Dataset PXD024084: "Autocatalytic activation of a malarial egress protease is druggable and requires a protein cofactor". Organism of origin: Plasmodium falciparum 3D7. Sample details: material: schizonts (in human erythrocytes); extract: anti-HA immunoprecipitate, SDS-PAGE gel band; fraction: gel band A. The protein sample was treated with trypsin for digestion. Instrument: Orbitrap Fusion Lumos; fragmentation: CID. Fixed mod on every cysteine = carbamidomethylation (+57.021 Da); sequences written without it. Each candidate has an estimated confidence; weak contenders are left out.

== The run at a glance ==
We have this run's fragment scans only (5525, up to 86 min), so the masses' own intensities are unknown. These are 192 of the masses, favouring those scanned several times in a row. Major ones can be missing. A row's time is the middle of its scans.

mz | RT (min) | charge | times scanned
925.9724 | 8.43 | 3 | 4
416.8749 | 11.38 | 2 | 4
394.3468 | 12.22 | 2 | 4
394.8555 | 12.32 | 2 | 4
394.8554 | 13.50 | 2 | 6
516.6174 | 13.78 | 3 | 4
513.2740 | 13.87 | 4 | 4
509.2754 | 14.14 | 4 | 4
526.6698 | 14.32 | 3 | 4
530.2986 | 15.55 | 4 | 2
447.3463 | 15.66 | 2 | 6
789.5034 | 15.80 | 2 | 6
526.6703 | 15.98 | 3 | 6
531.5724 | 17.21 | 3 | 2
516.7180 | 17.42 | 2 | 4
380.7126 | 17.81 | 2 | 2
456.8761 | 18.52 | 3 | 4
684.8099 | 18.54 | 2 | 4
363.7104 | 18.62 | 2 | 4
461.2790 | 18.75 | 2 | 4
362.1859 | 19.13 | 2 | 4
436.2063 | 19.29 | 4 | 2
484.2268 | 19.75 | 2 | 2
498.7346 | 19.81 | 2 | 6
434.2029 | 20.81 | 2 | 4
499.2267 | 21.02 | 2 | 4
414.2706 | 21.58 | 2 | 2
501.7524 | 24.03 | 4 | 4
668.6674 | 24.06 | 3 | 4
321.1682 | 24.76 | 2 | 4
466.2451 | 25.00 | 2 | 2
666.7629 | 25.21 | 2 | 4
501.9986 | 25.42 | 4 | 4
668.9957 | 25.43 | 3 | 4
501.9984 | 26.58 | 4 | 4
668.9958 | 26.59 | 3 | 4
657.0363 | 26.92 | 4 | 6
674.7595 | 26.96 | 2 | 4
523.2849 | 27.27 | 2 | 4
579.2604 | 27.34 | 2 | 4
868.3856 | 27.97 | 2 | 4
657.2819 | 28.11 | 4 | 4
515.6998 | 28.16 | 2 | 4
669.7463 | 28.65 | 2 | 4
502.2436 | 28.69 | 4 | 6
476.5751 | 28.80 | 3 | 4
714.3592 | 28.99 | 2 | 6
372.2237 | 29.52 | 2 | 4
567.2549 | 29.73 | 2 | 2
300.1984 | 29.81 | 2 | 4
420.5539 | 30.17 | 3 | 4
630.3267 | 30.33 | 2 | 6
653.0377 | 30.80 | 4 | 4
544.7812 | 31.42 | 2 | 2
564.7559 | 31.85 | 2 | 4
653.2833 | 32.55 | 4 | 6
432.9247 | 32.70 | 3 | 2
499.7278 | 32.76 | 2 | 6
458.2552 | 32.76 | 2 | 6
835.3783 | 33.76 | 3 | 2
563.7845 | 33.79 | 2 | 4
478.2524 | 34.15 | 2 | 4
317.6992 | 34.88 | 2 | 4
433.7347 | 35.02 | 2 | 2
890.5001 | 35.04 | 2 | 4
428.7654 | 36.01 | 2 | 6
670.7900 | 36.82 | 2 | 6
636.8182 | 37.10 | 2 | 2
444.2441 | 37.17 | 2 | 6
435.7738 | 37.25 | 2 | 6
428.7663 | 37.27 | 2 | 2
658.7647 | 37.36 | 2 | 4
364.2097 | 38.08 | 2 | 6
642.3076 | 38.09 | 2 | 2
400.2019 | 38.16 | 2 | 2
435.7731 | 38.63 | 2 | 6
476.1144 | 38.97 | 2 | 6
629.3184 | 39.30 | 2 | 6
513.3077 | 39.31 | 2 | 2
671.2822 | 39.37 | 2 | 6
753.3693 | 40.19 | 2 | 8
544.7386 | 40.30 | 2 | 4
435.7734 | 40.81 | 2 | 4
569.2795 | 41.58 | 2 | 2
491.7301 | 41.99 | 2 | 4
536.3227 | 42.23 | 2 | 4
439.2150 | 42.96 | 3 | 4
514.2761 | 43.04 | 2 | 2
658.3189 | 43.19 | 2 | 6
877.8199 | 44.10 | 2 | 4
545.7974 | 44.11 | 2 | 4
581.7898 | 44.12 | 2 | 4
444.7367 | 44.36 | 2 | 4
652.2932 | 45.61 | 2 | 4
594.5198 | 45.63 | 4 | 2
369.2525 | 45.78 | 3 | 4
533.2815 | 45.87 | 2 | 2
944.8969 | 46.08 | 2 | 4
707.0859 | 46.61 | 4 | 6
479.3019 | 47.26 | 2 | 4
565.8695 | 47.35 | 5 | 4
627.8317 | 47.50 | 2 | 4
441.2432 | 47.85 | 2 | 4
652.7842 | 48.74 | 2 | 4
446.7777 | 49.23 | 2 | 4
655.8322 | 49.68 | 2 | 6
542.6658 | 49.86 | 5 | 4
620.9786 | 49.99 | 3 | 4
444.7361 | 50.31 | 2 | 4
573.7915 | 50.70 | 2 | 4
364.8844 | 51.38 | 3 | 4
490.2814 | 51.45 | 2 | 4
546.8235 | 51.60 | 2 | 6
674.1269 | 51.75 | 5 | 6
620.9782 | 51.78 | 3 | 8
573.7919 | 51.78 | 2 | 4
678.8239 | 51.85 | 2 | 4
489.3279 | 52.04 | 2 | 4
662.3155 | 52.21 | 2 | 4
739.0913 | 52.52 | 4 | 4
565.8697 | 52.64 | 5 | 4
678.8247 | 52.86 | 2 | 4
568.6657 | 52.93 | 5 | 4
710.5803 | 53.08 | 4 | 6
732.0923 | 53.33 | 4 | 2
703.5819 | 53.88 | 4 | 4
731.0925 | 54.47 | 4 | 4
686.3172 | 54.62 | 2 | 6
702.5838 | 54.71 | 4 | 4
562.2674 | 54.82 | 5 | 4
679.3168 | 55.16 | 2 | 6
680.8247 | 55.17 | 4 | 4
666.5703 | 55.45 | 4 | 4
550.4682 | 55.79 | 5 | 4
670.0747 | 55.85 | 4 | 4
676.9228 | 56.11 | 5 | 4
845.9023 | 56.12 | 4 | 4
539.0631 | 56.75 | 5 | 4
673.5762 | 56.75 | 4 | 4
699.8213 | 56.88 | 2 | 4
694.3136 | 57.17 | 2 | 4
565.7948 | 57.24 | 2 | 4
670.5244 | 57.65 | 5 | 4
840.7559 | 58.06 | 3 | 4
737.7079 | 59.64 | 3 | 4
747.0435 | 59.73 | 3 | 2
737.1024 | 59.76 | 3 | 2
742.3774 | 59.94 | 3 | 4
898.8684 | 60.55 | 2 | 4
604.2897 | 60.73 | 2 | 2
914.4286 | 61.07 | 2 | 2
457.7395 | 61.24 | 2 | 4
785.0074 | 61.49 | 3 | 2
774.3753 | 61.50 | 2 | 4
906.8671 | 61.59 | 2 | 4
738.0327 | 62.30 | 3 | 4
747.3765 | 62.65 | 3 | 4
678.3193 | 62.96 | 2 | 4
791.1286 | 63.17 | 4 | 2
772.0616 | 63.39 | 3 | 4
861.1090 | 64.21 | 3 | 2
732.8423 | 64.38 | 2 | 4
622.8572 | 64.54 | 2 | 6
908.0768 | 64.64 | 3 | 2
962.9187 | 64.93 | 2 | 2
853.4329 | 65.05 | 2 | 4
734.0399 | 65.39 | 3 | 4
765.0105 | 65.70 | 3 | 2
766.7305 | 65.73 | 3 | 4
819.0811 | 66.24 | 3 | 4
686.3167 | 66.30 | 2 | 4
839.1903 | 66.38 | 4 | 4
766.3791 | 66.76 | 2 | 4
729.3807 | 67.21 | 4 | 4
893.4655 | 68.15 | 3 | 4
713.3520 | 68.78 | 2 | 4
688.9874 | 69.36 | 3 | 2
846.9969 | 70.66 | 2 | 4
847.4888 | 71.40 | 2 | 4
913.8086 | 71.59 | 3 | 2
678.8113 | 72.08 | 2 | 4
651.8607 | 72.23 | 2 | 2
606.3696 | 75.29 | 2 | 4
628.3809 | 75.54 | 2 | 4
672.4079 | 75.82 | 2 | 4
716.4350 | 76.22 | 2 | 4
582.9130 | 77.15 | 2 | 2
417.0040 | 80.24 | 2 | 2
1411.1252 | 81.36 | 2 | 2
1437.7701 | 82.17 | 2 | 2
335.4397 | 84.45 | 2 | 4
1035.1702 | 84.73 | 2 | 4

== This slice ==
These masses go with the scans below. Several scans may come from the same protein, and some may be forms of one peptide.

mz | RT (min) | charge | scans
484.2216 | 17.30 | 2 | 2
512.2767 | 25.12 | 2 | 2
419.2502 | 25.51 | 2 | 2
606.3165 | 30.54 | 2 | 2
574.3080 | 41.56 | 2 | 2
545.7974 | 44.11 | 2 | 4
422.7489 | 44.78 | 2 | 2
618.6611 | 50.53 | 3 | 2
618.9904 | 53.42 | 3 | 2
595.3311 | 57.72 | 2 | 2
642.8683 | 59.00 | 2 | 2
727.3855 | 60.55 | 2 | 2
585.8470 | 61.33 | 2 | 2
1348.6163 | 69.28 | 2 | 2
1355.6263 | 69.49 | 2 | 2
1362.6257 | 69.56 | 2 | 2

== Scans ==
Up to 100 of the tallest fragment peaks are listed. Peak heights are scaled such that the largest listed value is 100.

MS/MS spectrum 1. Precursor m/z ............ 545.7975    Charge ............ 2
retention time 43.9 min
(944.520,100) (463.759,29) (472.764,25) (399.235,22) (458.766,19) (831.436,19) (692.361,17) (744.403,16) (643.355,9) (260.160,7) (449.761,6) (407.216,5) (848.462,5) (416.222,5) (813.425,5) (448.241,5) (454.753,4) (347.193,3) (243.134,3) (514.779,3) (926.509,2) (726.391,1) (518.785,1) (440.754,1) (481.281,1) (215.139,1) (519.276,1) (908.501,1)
Hits:
1) LERPFTSIQ, 99%
From: Serine-repeat antigen protein 6 (SERA6, Q9TY96)
Matched peaks: {"y2": 260.160, "y3": 347.193, "y4": 448.241, "y6": 692.361, "y7": 848.462, "b2": 243.134, "b3": 399.235, "b5": 643.355, "b6": 744.403, "b7": 831.436, "b7++": 416.222, "b8": 944.520, "b8++": 472.764, "b6-H2O": 726.391, "b7-H2O": 813.425, "b7-H2O++": 407.216, "b8-H2O": 926.509, "b8-H2O++": 463.759, "a2": 215.139}

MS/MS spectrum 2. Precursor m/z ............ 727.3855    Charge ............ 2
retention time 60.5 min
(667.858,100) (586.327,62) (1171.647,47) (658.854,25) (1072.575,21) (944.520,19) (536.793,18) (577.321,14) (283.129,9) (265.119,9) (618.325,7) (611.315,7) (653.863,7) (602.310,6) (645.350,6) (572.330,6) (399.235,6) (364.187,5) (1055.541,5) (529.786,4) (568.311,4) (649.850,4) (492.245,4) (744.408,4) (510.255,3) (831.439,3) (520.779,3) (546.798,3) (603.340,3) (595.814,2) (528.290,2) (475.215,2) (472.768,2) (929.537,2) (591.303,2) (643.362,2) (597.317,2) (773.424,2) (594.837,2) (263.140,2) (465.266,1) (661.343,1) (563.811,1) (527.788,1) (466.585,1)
Relative to scan 1, the neutral mass is about 363.18 Da heavier. Recurring here: scan 1's b3, b5, b6, b7, b8 and b8++. Moved by the same mass: scan 1's y6 to 1055.541 (y9 here).
Hits:
1) LERPFTSIQVYT, 99%
From: Serine-repeat antigen protein 6 (SERA6, Q9TY96)
Matched peaks: {"y2": 283.129, "y4": 510.255, "y9": 1055.541, "b3": 399.235, "b5": 643.362, "b6": 744.408, "b7": 831.439, "b8": 944.520, "b8++": 472.768, "b9": 1072.575, "b9++": 536.793, "b10": 1171.647, "b10++": 586.327, "b11++": 667.858, "y2-H2O": 265.119, "y3-H2O": 364.187, "y4-H2O": 492.245, "y10-H2O++": 597.317, "b9-H2O++": 527.788, "b10-H2O++": 577.321, "b11-H2O++": 658.854, "int(VY)": 263.140}

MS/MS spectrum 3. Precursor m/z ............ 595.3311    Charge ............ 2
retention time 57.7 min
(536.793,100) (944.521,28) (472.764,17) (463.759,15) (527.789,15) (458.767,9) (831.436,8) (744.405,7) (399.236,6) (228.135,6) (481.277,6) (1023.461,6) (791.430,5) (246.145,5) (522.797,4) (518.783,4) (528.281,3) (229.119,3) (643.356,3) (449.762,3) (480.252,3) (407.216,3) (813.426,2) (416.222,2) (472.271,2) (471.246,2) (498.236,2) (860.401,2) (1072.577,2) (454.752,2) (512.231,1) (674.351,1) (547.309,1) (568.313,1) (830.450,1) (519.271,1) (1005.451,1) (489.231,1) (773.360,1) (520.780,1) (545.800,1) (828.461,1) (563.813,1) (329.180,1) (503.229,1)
Against scan 1, the neutral mass is about 99.07 Da heavier. Shared peaks include scan 1's b3, b5, b6, b7, b7++, b8 and b8++. Shifted by that mass: scan 1's y4 to 547.309 (y5 here), y6 to 791.430 (y7 here).
Hits:
1) LERPFTSIQV, 99%
From: Serine-repeat antigen protein 6 (SERA6, Q9TY96)
Matched peaks: {"y2": 246.145, "y5": 547.309, "y7": 791.430, "b3": 399.236, "b5": 643.356, "b6": 744.405, "b7": 831.436, "b7++": 416.222, "b8": 944.521, "b8++": 472.764, "b9": 1072.577, "b9++": 536.793, "y2-H2O": 228.135, "y2-NH3": 229.119, "b7-H2O": 813.426, "b7-H2O++": 407.216, "b8-H2O++": 463.759, "b9-H2O++": 527.789, "b9-NH3++": 528.281, "int(SIQ)": 329.180, "int(PFTSIQ)": 674.351}

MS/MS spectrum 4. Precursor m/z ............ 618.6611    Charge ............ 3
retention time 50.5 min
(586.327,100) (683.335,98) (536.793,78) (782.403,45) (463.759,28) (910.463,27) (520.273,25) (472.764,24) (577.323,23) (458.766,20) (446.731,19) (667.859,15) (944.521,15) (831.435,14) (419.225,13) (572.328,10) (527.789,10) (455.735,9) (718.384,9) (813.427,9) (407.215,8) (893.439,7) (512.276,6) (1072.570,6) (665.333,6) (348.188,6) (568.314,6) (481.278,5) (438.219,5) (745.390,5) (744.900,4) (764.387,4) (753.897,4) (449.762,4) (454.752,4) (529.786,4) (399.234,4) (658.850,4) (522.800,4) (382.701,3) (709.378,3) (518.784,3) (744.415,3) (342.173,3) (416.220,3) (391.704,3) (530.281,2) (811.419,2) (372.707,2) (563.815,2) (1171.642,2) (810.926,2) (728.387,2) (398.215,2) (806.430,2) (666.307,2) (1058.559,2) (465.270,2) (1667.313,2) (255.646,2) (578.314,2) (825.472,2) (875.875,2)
Relative to scan 2, the neutral mass is about 400.21 Da heavier. Recurring here: that scan's b7, b8, b8++, b9, b9++, b10, b10++ and b11++. Shifted by that mass: scan 2's y2 to 683.335 (y6 here), y4 to 910.463 (y8 here).
Hits:
1) LERPFTSIQVYTANSK, 99%
From: Serine-repeat antigen protein 6 (SERA6, Q9TY96)
Matched peaks: {"y3": 348.188, "y4": 419.225, "y5": 520.273, "y6": 683.335, "y6++": 342.173, "y7": 782.403, "y7++": 391.704, "y8": 910.463, "y8++": 455.735, "y9++": 512.276, "y14++": 806.430, "b3": 399.234, "b6++": 372.707, "b7": 831.435, "b7++": 416.220, "b8": 944.521, "b8++": 472.764, "b9": 1072.570, "b9++": 536.793, "b10": 1171.642, "b10++": 586.327, "b11++": 667.859, "b12++": 718.384, "b13++": 753.897, "b14++": 810.926, "y6-NH3": 666.307, "y7-H2O": 764.387, "y7-H2O++": 382.701, "y8-NH3": 893.439, "y8-H2O++": 446.731, "b7-H2O": 813.427, "b7-H2O++": 407.215, "b8-H2O++": 463.759, "b9-H2O++": 527.789, "b10-H2O++": 577.323, "b11-H2O++": 658.850, "b12-H2O++": 709.378, "b13-H2O++": 744.900, "b13-NH3++": 745.390}

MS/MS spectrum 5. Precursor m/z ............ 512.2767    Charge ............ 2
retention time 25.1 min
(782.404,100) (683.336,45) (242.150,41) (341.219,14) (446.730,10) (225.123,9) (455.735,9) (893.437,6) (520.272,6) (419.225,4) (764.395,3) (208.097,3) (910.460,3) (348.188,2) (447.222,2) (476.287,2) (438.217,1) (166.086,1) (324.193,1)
Relative to scan 4, the neutral mass is about 830.42 Da lighter. Shared peaks include that scan's y3, y4, y5, y6, y7, y8 and y8++. Moved by the same mass: scan 4's b9 to 242.150 (b2 here), b10 to 341.219 (b3 here).
Hits:
1) IQVYTANSK, 99%
From: Serine-repeat antigen protein 6 (SERA6, Q9TY96)
Matched peaks: {"y3": 348.188, "y4": 419.225, "y5": 520.272, "y6": 683.336, "y7": 782.404, "y8": 910.460, "y8++": 455.735, "b2": 242.150, "b3": 341.219, "y7-H2O": 764.395, "y8-NH3": 893.437, "y8-H2O++": 446.730, "y8-NH3++": 447.222, "b2-NH3": 225.123, "b3-NH3": 324.193}

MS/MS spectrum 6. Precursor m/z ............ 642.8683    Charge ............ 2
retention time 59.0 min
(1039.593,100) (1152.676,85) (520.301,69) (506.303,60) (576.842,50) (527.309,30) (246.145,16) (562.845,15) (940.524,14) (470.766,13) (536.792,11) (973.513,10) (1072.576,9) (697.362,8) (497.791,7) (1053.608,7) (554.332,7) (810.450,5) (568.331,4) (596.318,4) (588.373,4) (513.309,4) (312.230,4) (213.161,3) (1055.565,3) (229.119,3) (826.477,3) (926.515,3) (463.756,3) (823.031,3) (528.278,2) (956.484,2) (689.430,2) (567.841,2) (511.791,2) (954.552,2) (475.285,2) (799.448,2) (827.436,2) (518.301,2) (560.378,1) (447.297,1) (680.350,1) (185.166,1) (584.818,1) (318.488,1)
Hits:
1) LVVYITHNVLN, 99%
From: Serine-repeat antigen protein 6 (SERA6, Q9TY96)
Matched peaks: {"y2": 246.145, "y5": 596.318, "y6": 697.362, "y7": 810.450, "y8": 973.513, "y9": 1072.576, "y9++": 536.792, "b2": 213.161, "b3": 312.230, "b4": 475.285, "b5": 588.373, "b6": 689.430, "b7": 826.477, "b8": 940.524, "b8++": 470.766, "b9": 1039.593, "b9++": 520.301, "b10": 1152.676, "b10++": 576.842, "y2-NH3": 229.119, "y8-NH3": 956.484, "y9-NH3": 1055.565, "y9-NH3++": 528.278, "b9-NH3++": 511.791, "b10-H2O++": 567.841, "b10-NH3++": 568.331, "a2": 185.166, "a4": 447.297, "a5": 560.378}

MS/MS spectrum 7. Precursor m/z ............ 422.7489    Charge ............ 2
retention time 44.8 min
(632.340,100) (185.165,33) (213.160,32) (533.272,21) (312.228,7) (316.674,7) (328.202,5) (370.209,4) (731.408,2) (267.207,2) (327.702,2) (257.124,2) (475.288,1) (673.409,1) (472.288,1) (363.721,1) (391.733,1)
Compared with scan 6, this peptide measures about 440.24 Da lighter. Shared peaks include scan 6's b2, b3 and b4. Moved by the same mass, divided by the ion's charge: scan 6's y6 to 257.124 (y2 here), y7 to 370.209 (y3 here), y8 to 533.272 (y4 here), y9 to 632.340 (y5 here), y9++ to 316.674 (y5++ here).
Hits:
1) LVVYITH, 99%
From: Serine-repeat antigen protein 6 (SERA6, Q9TY96)
Matched peaks: {"y2": 257.124, "y3": 370.209, "y4": 533.272, "y5": 632.340, "y5++": 316.674, "y6": 731.408, "b2": 213.160, "b3": 312.228, "b4": 475.288, "a2": 185.165}

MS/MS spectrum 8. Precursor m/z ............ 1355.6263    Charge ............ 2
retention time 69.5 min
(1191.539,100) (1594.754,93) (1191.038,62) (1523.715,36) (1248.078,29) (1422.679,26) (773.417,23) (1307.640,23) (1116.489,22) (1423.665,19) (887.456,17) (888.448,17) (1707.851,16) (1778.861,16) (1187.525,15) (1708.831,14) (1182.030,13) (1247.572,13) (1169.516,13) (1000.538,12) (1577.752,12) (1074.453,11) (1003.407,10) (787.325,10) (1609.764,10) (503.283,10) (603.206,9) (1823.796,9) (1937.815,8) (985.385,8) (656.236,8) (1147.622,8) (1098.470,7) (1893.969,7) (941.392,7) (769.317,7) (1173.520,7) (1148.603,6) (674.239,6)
Hits: none found

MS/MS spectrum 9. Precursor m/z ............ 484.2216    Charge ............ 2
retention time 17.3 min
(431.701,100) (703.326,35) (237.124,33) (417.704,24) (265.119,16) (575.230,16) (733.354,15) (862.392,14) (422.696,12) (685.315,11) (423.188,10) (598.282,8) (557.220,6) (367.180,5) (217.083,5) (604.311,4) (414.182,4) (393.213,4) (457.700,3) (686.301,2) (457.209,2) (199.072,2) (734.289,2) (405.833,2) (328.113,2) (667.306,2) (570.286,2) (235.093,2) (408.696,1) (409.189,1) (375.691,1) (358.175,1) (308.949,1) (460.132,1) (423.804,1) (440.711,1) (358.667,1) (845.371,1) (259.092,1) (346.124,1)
Hits:
1) TYKPNEES, 98%
From: Serine-repeat antigen protein 6 (SERA6, Q9TY96)
Matched peaks: {"y2": 235.093, "y5": 575.230, "y6": 703.326, "b2": 265.119, "b3": 393.213, "b5": 604.311, "b6": 733.354, "b6++": 367.180, "b7": 862.392, "b7++": 431.701, "y2-H2O": 217.083, "y3-H2O": 346.124, "y5-H2O": 557.220, "y6-H2O": 685.315, "y6-NH3": 686.301, "b6-H2O++": 358.175, "b6-NH3++": 358.667, "b7-NH3": 845.371, "b7-H2O++": 422.696, "b7-NH3++": 423.188, "a2": 237.124, "int(EE)": 259.092}

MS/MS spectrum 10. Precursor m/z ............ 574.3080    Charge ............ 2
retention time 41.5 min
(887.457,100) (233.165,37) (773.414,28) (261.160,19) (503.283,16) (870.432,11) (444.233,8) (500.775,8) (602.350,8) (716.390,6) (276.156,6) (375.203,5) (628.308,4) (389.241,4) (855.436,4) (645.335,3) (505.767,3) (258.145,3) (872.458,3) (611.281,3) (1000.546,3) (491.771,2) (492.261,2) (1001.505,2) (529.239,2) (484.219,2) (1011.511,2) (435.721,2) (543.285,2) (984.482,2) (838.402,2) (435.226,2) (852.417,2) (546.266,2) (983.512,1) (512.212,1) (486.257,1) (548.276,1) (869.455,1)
Hits:
1) FLNGNVNIEK, 99%
From: Serine-repeat antigen protein 6 (SERA6, Q9TY96)
Matched peaks: {"y2": 276.156, "y3": 389.241, "y4": 503.283, "y5": 602.350, "y6": 716.390, "y7": 773.414, "y8": 887.457, "y8++": 444.233, "y9": 1000.546, "y9++": 500.775, "b2": 261.160, "b3": 375.203, "b5": 546.266, "b6": 645.335, "b8": 872.458, "b9": 1001.505, "y2-H2O": 258.145, "y4-NH3": 486.257, "y8-H2O": 869.455, "y8-NH3": 870.432, "y8-H2O++": 435.226, "y8-NH3++": 435.721, "y9-H2O++": 491.771, "y9-NH3++": 492.261, "b5-NH3": 529.239, "b6-NH3": 628.308, "b8-NH3": 855.436, "b9-NH3": 984.482, "a2": 233.165}

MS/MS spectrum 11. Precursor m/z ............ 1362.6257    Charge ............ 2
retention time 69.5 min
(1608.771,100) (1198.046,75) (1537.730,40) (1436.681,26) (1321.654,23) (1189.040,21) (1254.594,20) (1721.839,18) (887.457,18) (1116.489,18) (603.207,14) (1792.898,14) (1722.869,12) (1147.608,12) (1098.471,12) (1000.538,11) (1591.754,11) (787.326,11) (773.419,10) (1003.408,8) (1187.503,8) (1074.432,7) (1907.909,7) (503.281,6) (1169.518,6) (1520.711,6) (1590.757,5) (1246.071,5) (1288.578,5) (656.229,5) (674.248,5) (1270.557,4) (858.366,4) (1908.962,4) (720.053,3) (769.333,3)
Hits: no reliable match

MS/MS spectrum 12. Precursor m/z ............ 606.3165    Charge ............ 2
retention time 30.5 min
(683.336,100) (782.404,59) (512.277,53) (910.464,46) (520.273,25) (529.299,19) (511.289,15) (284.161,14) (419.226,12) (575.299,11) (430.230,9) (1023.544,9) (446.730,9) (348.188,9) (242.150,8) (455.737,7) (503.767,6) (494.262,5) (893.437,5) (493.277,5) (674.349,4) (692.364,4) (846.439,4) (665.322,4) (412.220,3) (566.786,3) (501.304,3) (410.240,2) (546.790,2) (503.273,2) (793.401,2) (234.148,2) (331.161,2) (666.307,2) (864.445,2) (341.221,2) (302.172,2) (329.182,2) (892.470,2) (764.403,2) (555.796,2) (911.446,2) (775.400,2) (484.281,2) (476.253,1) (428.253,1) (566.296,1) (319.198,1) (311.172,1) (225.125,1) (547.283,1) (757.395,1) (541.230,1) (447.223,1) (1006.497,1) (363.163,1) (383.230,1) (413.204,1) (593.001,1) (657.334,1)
Compared with scan 5, this peptide measures about 188.08 Da heavier. Shared peaks include that scan's y3, y4, y5, y6, y7, y8 and y8++. Shifted by that mass: scan 5's b2 to 430.230 (b4 here), b3 to 529.299 (b5 here).
Hits:
1) TSIQVYTANSK, 99%
From: Serine-repeat antigen protein 6 (SERA6, Q9TY96)
Matched peaks: {"y2": 234.148, "y3": 348.188, "y4": 419.226, "y5": 520.273, "y6": 683.336, "y7": 782.404, "y8": 910.464, "y8++": 455.737, "y9": 1023.544, "y9++": 512.277, "y10++": 555.796, "b3": 302.172, "b4": 430.230, "b5": 529.299, "b6": 692.364, "b8": 864.445, "y3-NH3": 331.161, "y6-H2O": 665.322, "y6-NH3": 666.307, "y8-NH3": 893.437, "y8-H2O++": 446.730, "y8-NH3++": 447.223, "y9-H2O++": 503.273, "y9-NH3++": 503.767, "y10-H2O++": 546.790, "y10-NH3++": 547.283, "b3-H2O": 284.161, "b4-H2O": 412.220, "b4-NH3": 413.204, "b5-H2O": 511.289, "b6-H2O": 674.349, "b7-H2O": 775.400, "b8-H2O": 846.439, "a5": 501.304, "int(IQ)": 242.150, "int(SIQ-H2O)": 311.172, "int(SIQ)": 329.182, "int(IQV)": 341.221, "int(SIQV)": 428.253}

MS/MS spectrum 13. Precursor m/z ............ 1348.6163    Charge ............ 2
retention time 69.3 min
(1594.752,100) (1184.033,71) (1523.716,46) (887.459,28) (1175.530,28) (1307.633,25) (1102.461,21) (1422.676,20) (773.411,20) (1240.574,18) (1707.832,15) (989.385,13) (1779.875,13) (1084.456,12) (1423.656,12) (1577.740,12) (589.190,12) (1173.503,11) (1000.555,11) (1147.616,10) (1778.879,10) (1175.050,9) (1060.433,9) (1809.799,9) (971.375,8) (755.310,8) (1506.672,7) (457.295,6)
Compared with scan 10, the neutral mass is about 1548.62 Da heavier. The peaks in common include scan 10's y7, y8 and y9. Moved by the same mass: that scan's b2 to 1809.799 (b16 here).
Hits:
1) TDIPDTCDAIATDCFLNGNVNIEK, 99%
From: Serine-repeat antigen protein 6 (SERA6, Q9TY96)
Matched peaks: {"y7": 773.411, "y8": 887.459, "y9": 1000.555, "y10": 1147.616, "y11": 1307.633, "y12": 1422.676, "y13": 1523.716, "y14": 1594.752, "y15": 1707.832, "y16": 1778.879, "y21++": 1184.033, "y22++": 1240.574, "b9": 989.385, "b10": 1102.461, "b11": 1173.503, "b16": 1809.799, "y13-NH3": 1506.672, "y14-NH3": 1577.740, "y21-H2O++": 1175.050, "y21-NH3++": 1175.530, "b9-H2O": 971.375, "b10-H2O": 1084.456, "int(PDTCD)": 589.190, "y16 isotope": 1779.875}

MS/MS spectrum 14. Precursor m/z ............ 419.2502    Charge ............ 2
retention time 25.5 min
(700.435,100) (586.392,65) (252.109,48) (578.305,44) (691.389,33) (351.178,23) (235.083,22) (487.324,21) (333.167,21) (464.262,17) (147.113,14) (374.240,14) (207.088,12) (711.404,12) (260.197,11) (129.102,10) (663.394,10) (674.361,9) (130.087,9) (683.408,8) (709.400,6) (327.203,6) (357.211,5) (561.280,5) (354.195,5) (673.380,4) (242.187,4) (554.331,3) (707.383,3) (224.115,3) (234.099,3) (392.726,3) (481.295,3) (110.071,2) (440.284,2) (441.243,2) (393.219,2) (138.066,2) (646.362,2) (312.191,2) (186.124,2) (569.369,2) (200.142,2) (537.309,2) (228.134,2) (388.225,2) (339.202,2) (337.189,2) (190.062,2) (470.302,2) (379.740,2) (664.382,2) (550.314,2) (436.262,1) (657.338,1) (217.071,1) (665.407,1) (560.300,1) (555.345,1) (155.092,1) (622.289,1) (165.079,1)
Hits:
1) HNVLNLK, 99%
From: Serine-repeat antigen protein 6 (SERA6, Q9TY96)
Matched peaks: {"y1": 147.113, "y2": 260.197, "y3": 374.240, "y4": 487.324, "y5": 586.392, "y6": 700.435, "b2": 252.109, "b3": 351.178, "b4": 464.262, "b5": 578.305, "b6": 691.389, "y1-H2O": 129.102, "y1-NH3": 130.087, "y2-H2O": 242.187, "y3-NH3": 357.211, "y4-NH3": 470.302, "y5-NH3": 569.369, "y6-NH3": 683.408, "b2-H2O": 234.099, "b2-NH3": 235.083, "b3-H2O": 333.167, "b5-H2O": 560.300, "b5-NH3": 561.280, "b6-H2O": 673.380, "b6-NH3": 674.361, "b6-H2O++": 337.189, "a2": 224.115, "a5": 550.314, "a6": 663.394, "int(LN-CO)": 200.142, "int(LN)": 228.134, "int(NVL)": 327.203, "int(VLNL)": 440.284, "int(NVLN)": 441.243, "immonium H": 110.071}

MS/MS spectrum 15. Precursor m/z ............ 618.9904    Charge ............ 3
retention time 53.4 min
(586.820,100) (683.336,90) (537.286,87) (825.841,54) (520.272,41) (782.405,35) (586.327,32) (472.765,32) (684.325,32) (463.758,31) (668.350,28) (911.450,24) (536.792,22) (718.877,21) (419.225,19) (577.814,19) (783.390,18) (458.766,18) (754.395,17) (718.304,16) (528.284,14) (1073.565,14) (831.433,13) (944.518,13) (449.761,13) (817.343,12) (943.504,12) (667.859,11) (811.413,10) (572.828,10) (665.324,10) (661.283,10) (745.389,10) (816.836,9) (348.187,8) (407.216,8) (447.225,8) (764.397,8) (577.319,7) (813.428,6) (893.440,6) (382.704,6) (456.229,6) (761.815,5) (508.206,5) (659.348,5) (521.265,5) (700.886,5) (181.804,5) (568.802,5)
Compared with scan 4, the neutral mass is about 0.99 Da heavier. Shared peaks include scan 4's b7, b8, b8++, y3, y4, y5, y6 and y7. Moved by the same mass, divided by the ion's charge: that scan's b9 to 1073.565, b9++ to 537.286, b10++ to 586.820, b11++ to 668.350, b12++ to 718.877.
Hits:
1) LERPFTSIQ[Deamidated]VYTANSK, 99%
From: Serine-repeat antigen protein 6 (SERA6, Q9TY96)
Matched peaks: {"y3": 348.187, "y4": 419.225, "y5": 520.272, "y6": 683.336, "y7": 782.405, "y8": 911.450, "y8++": 456.229, "b7": 831.433, "b8": 944.518, "b8++": 472.765, "b9": 1073.565, "b9++": 537.286, "b10++": 586.820, "b11++": 668.350, "b12++": 718.877, "b13++": 754.395, "b14++": 811.413, "y6-H2O": 665.324, "y7-H2O": 764.397, "y7-H2O++": 382.704, "y8-H2O": 893.440, "y8-H2O++": 447.225, "b7-H2O": 813.428, "b7-H2O++": 407.216, "b8-H2O++": 463.758, "b9-H2O++": 528.284, "b10-H2O++": 577.814, "b11-H2O++": 659.348, "b13-H2O++": 745.389}

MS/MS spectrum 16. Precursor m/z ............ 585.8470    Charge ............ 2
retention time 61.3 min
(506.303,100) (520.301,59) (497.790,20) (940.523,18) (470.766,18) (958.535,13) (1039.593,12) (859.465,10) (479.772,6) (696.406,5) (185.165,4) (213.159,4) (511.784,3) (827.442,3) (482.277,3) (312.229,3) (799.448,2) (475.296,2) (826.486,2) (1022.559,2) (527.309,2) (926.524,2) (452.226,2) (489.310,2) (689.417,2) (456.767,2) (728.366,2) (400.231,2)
Relative to scan 6, the neutral mass is about 114.04 Da lighter. Shared peaks include scan 6's b3, b4, b6, b7, b8, b8++, b9 and b9++. Moved by the same mass, divided by the ion's charge: scan 6's y5 to 482.277 (y4 here), y7 to 696.406 (y6 here), y8 to 859.465 (y7 here), y9 to 958.535 (y8 here), y9++ to 479.772 (y8++ here).
Hits:
1) LVVYITHNVL, 99%
From: Serine-repeat antigen protein 6 (SERA6, Q9TY96)
Matched peaks: {"y4": 482.277, "y6": 696.406, "y7": 859.465, "y8": 958.535, "y8++": 479.772, "b2": 213.159, "b3": 312.229, "b4": 475.296, "b6": 689.417, "b7": 826.486, "b8": 940.523, "b8++": 470.766, "b9": 1039.593, "b9++": 520.301, "b9-NH3": 1022.559, "b9-NH3++": 511.784, "a2": 185.165, "int(THNV)": 452.226}

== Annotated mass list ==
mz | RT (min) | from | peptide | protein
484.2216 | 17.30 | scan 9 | TYKPNEES | SERA6
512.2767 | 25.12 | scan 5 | IQVYTANSK | SERA6
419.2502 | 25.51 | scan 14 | HNVLNLK | SERA6
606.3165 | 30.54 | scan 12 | TSIQVYTANSK | SERA6
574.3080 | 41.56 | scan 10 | FLNGNVNIEK | SERA6
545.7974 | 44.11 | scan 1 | LERPFTSIQ | SERA6
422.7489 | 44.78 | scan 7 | LVVYITH | SERA6
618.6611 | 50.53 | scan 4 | LERPFTSIQVYTANSK | SERA6
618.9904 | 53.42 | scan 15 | LERPFTSIQ[Deamidated]VYTANSK | SERA6
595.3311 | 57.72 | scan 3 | LERPFTSIQV | SERA6
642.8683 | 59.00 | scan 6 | LVVYITHNVLN | SERA6
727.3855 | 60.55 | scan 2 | LERPFTSIQVYT | SERA6
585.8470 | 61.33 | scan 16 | LVVYITHNVL | SERA6
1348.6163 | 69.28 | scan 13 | TDIPDTCDAIATDCFLNGNVNIEK | SERA6
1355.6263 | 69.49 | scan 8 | unknown | -
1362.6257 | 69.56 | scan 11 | unknown | -

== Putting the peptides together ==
- Scans 1, 2, 3, 4, 5, 6, 7, 9, 10, 12, 13, 14, 15 and 16: 13 peptides of Serine-repeat antigen protein 6 (SERA6, Q9TY96). These scans cover residues 245-257, 260-267, 282-297 and 310-333 of its 1031 residues.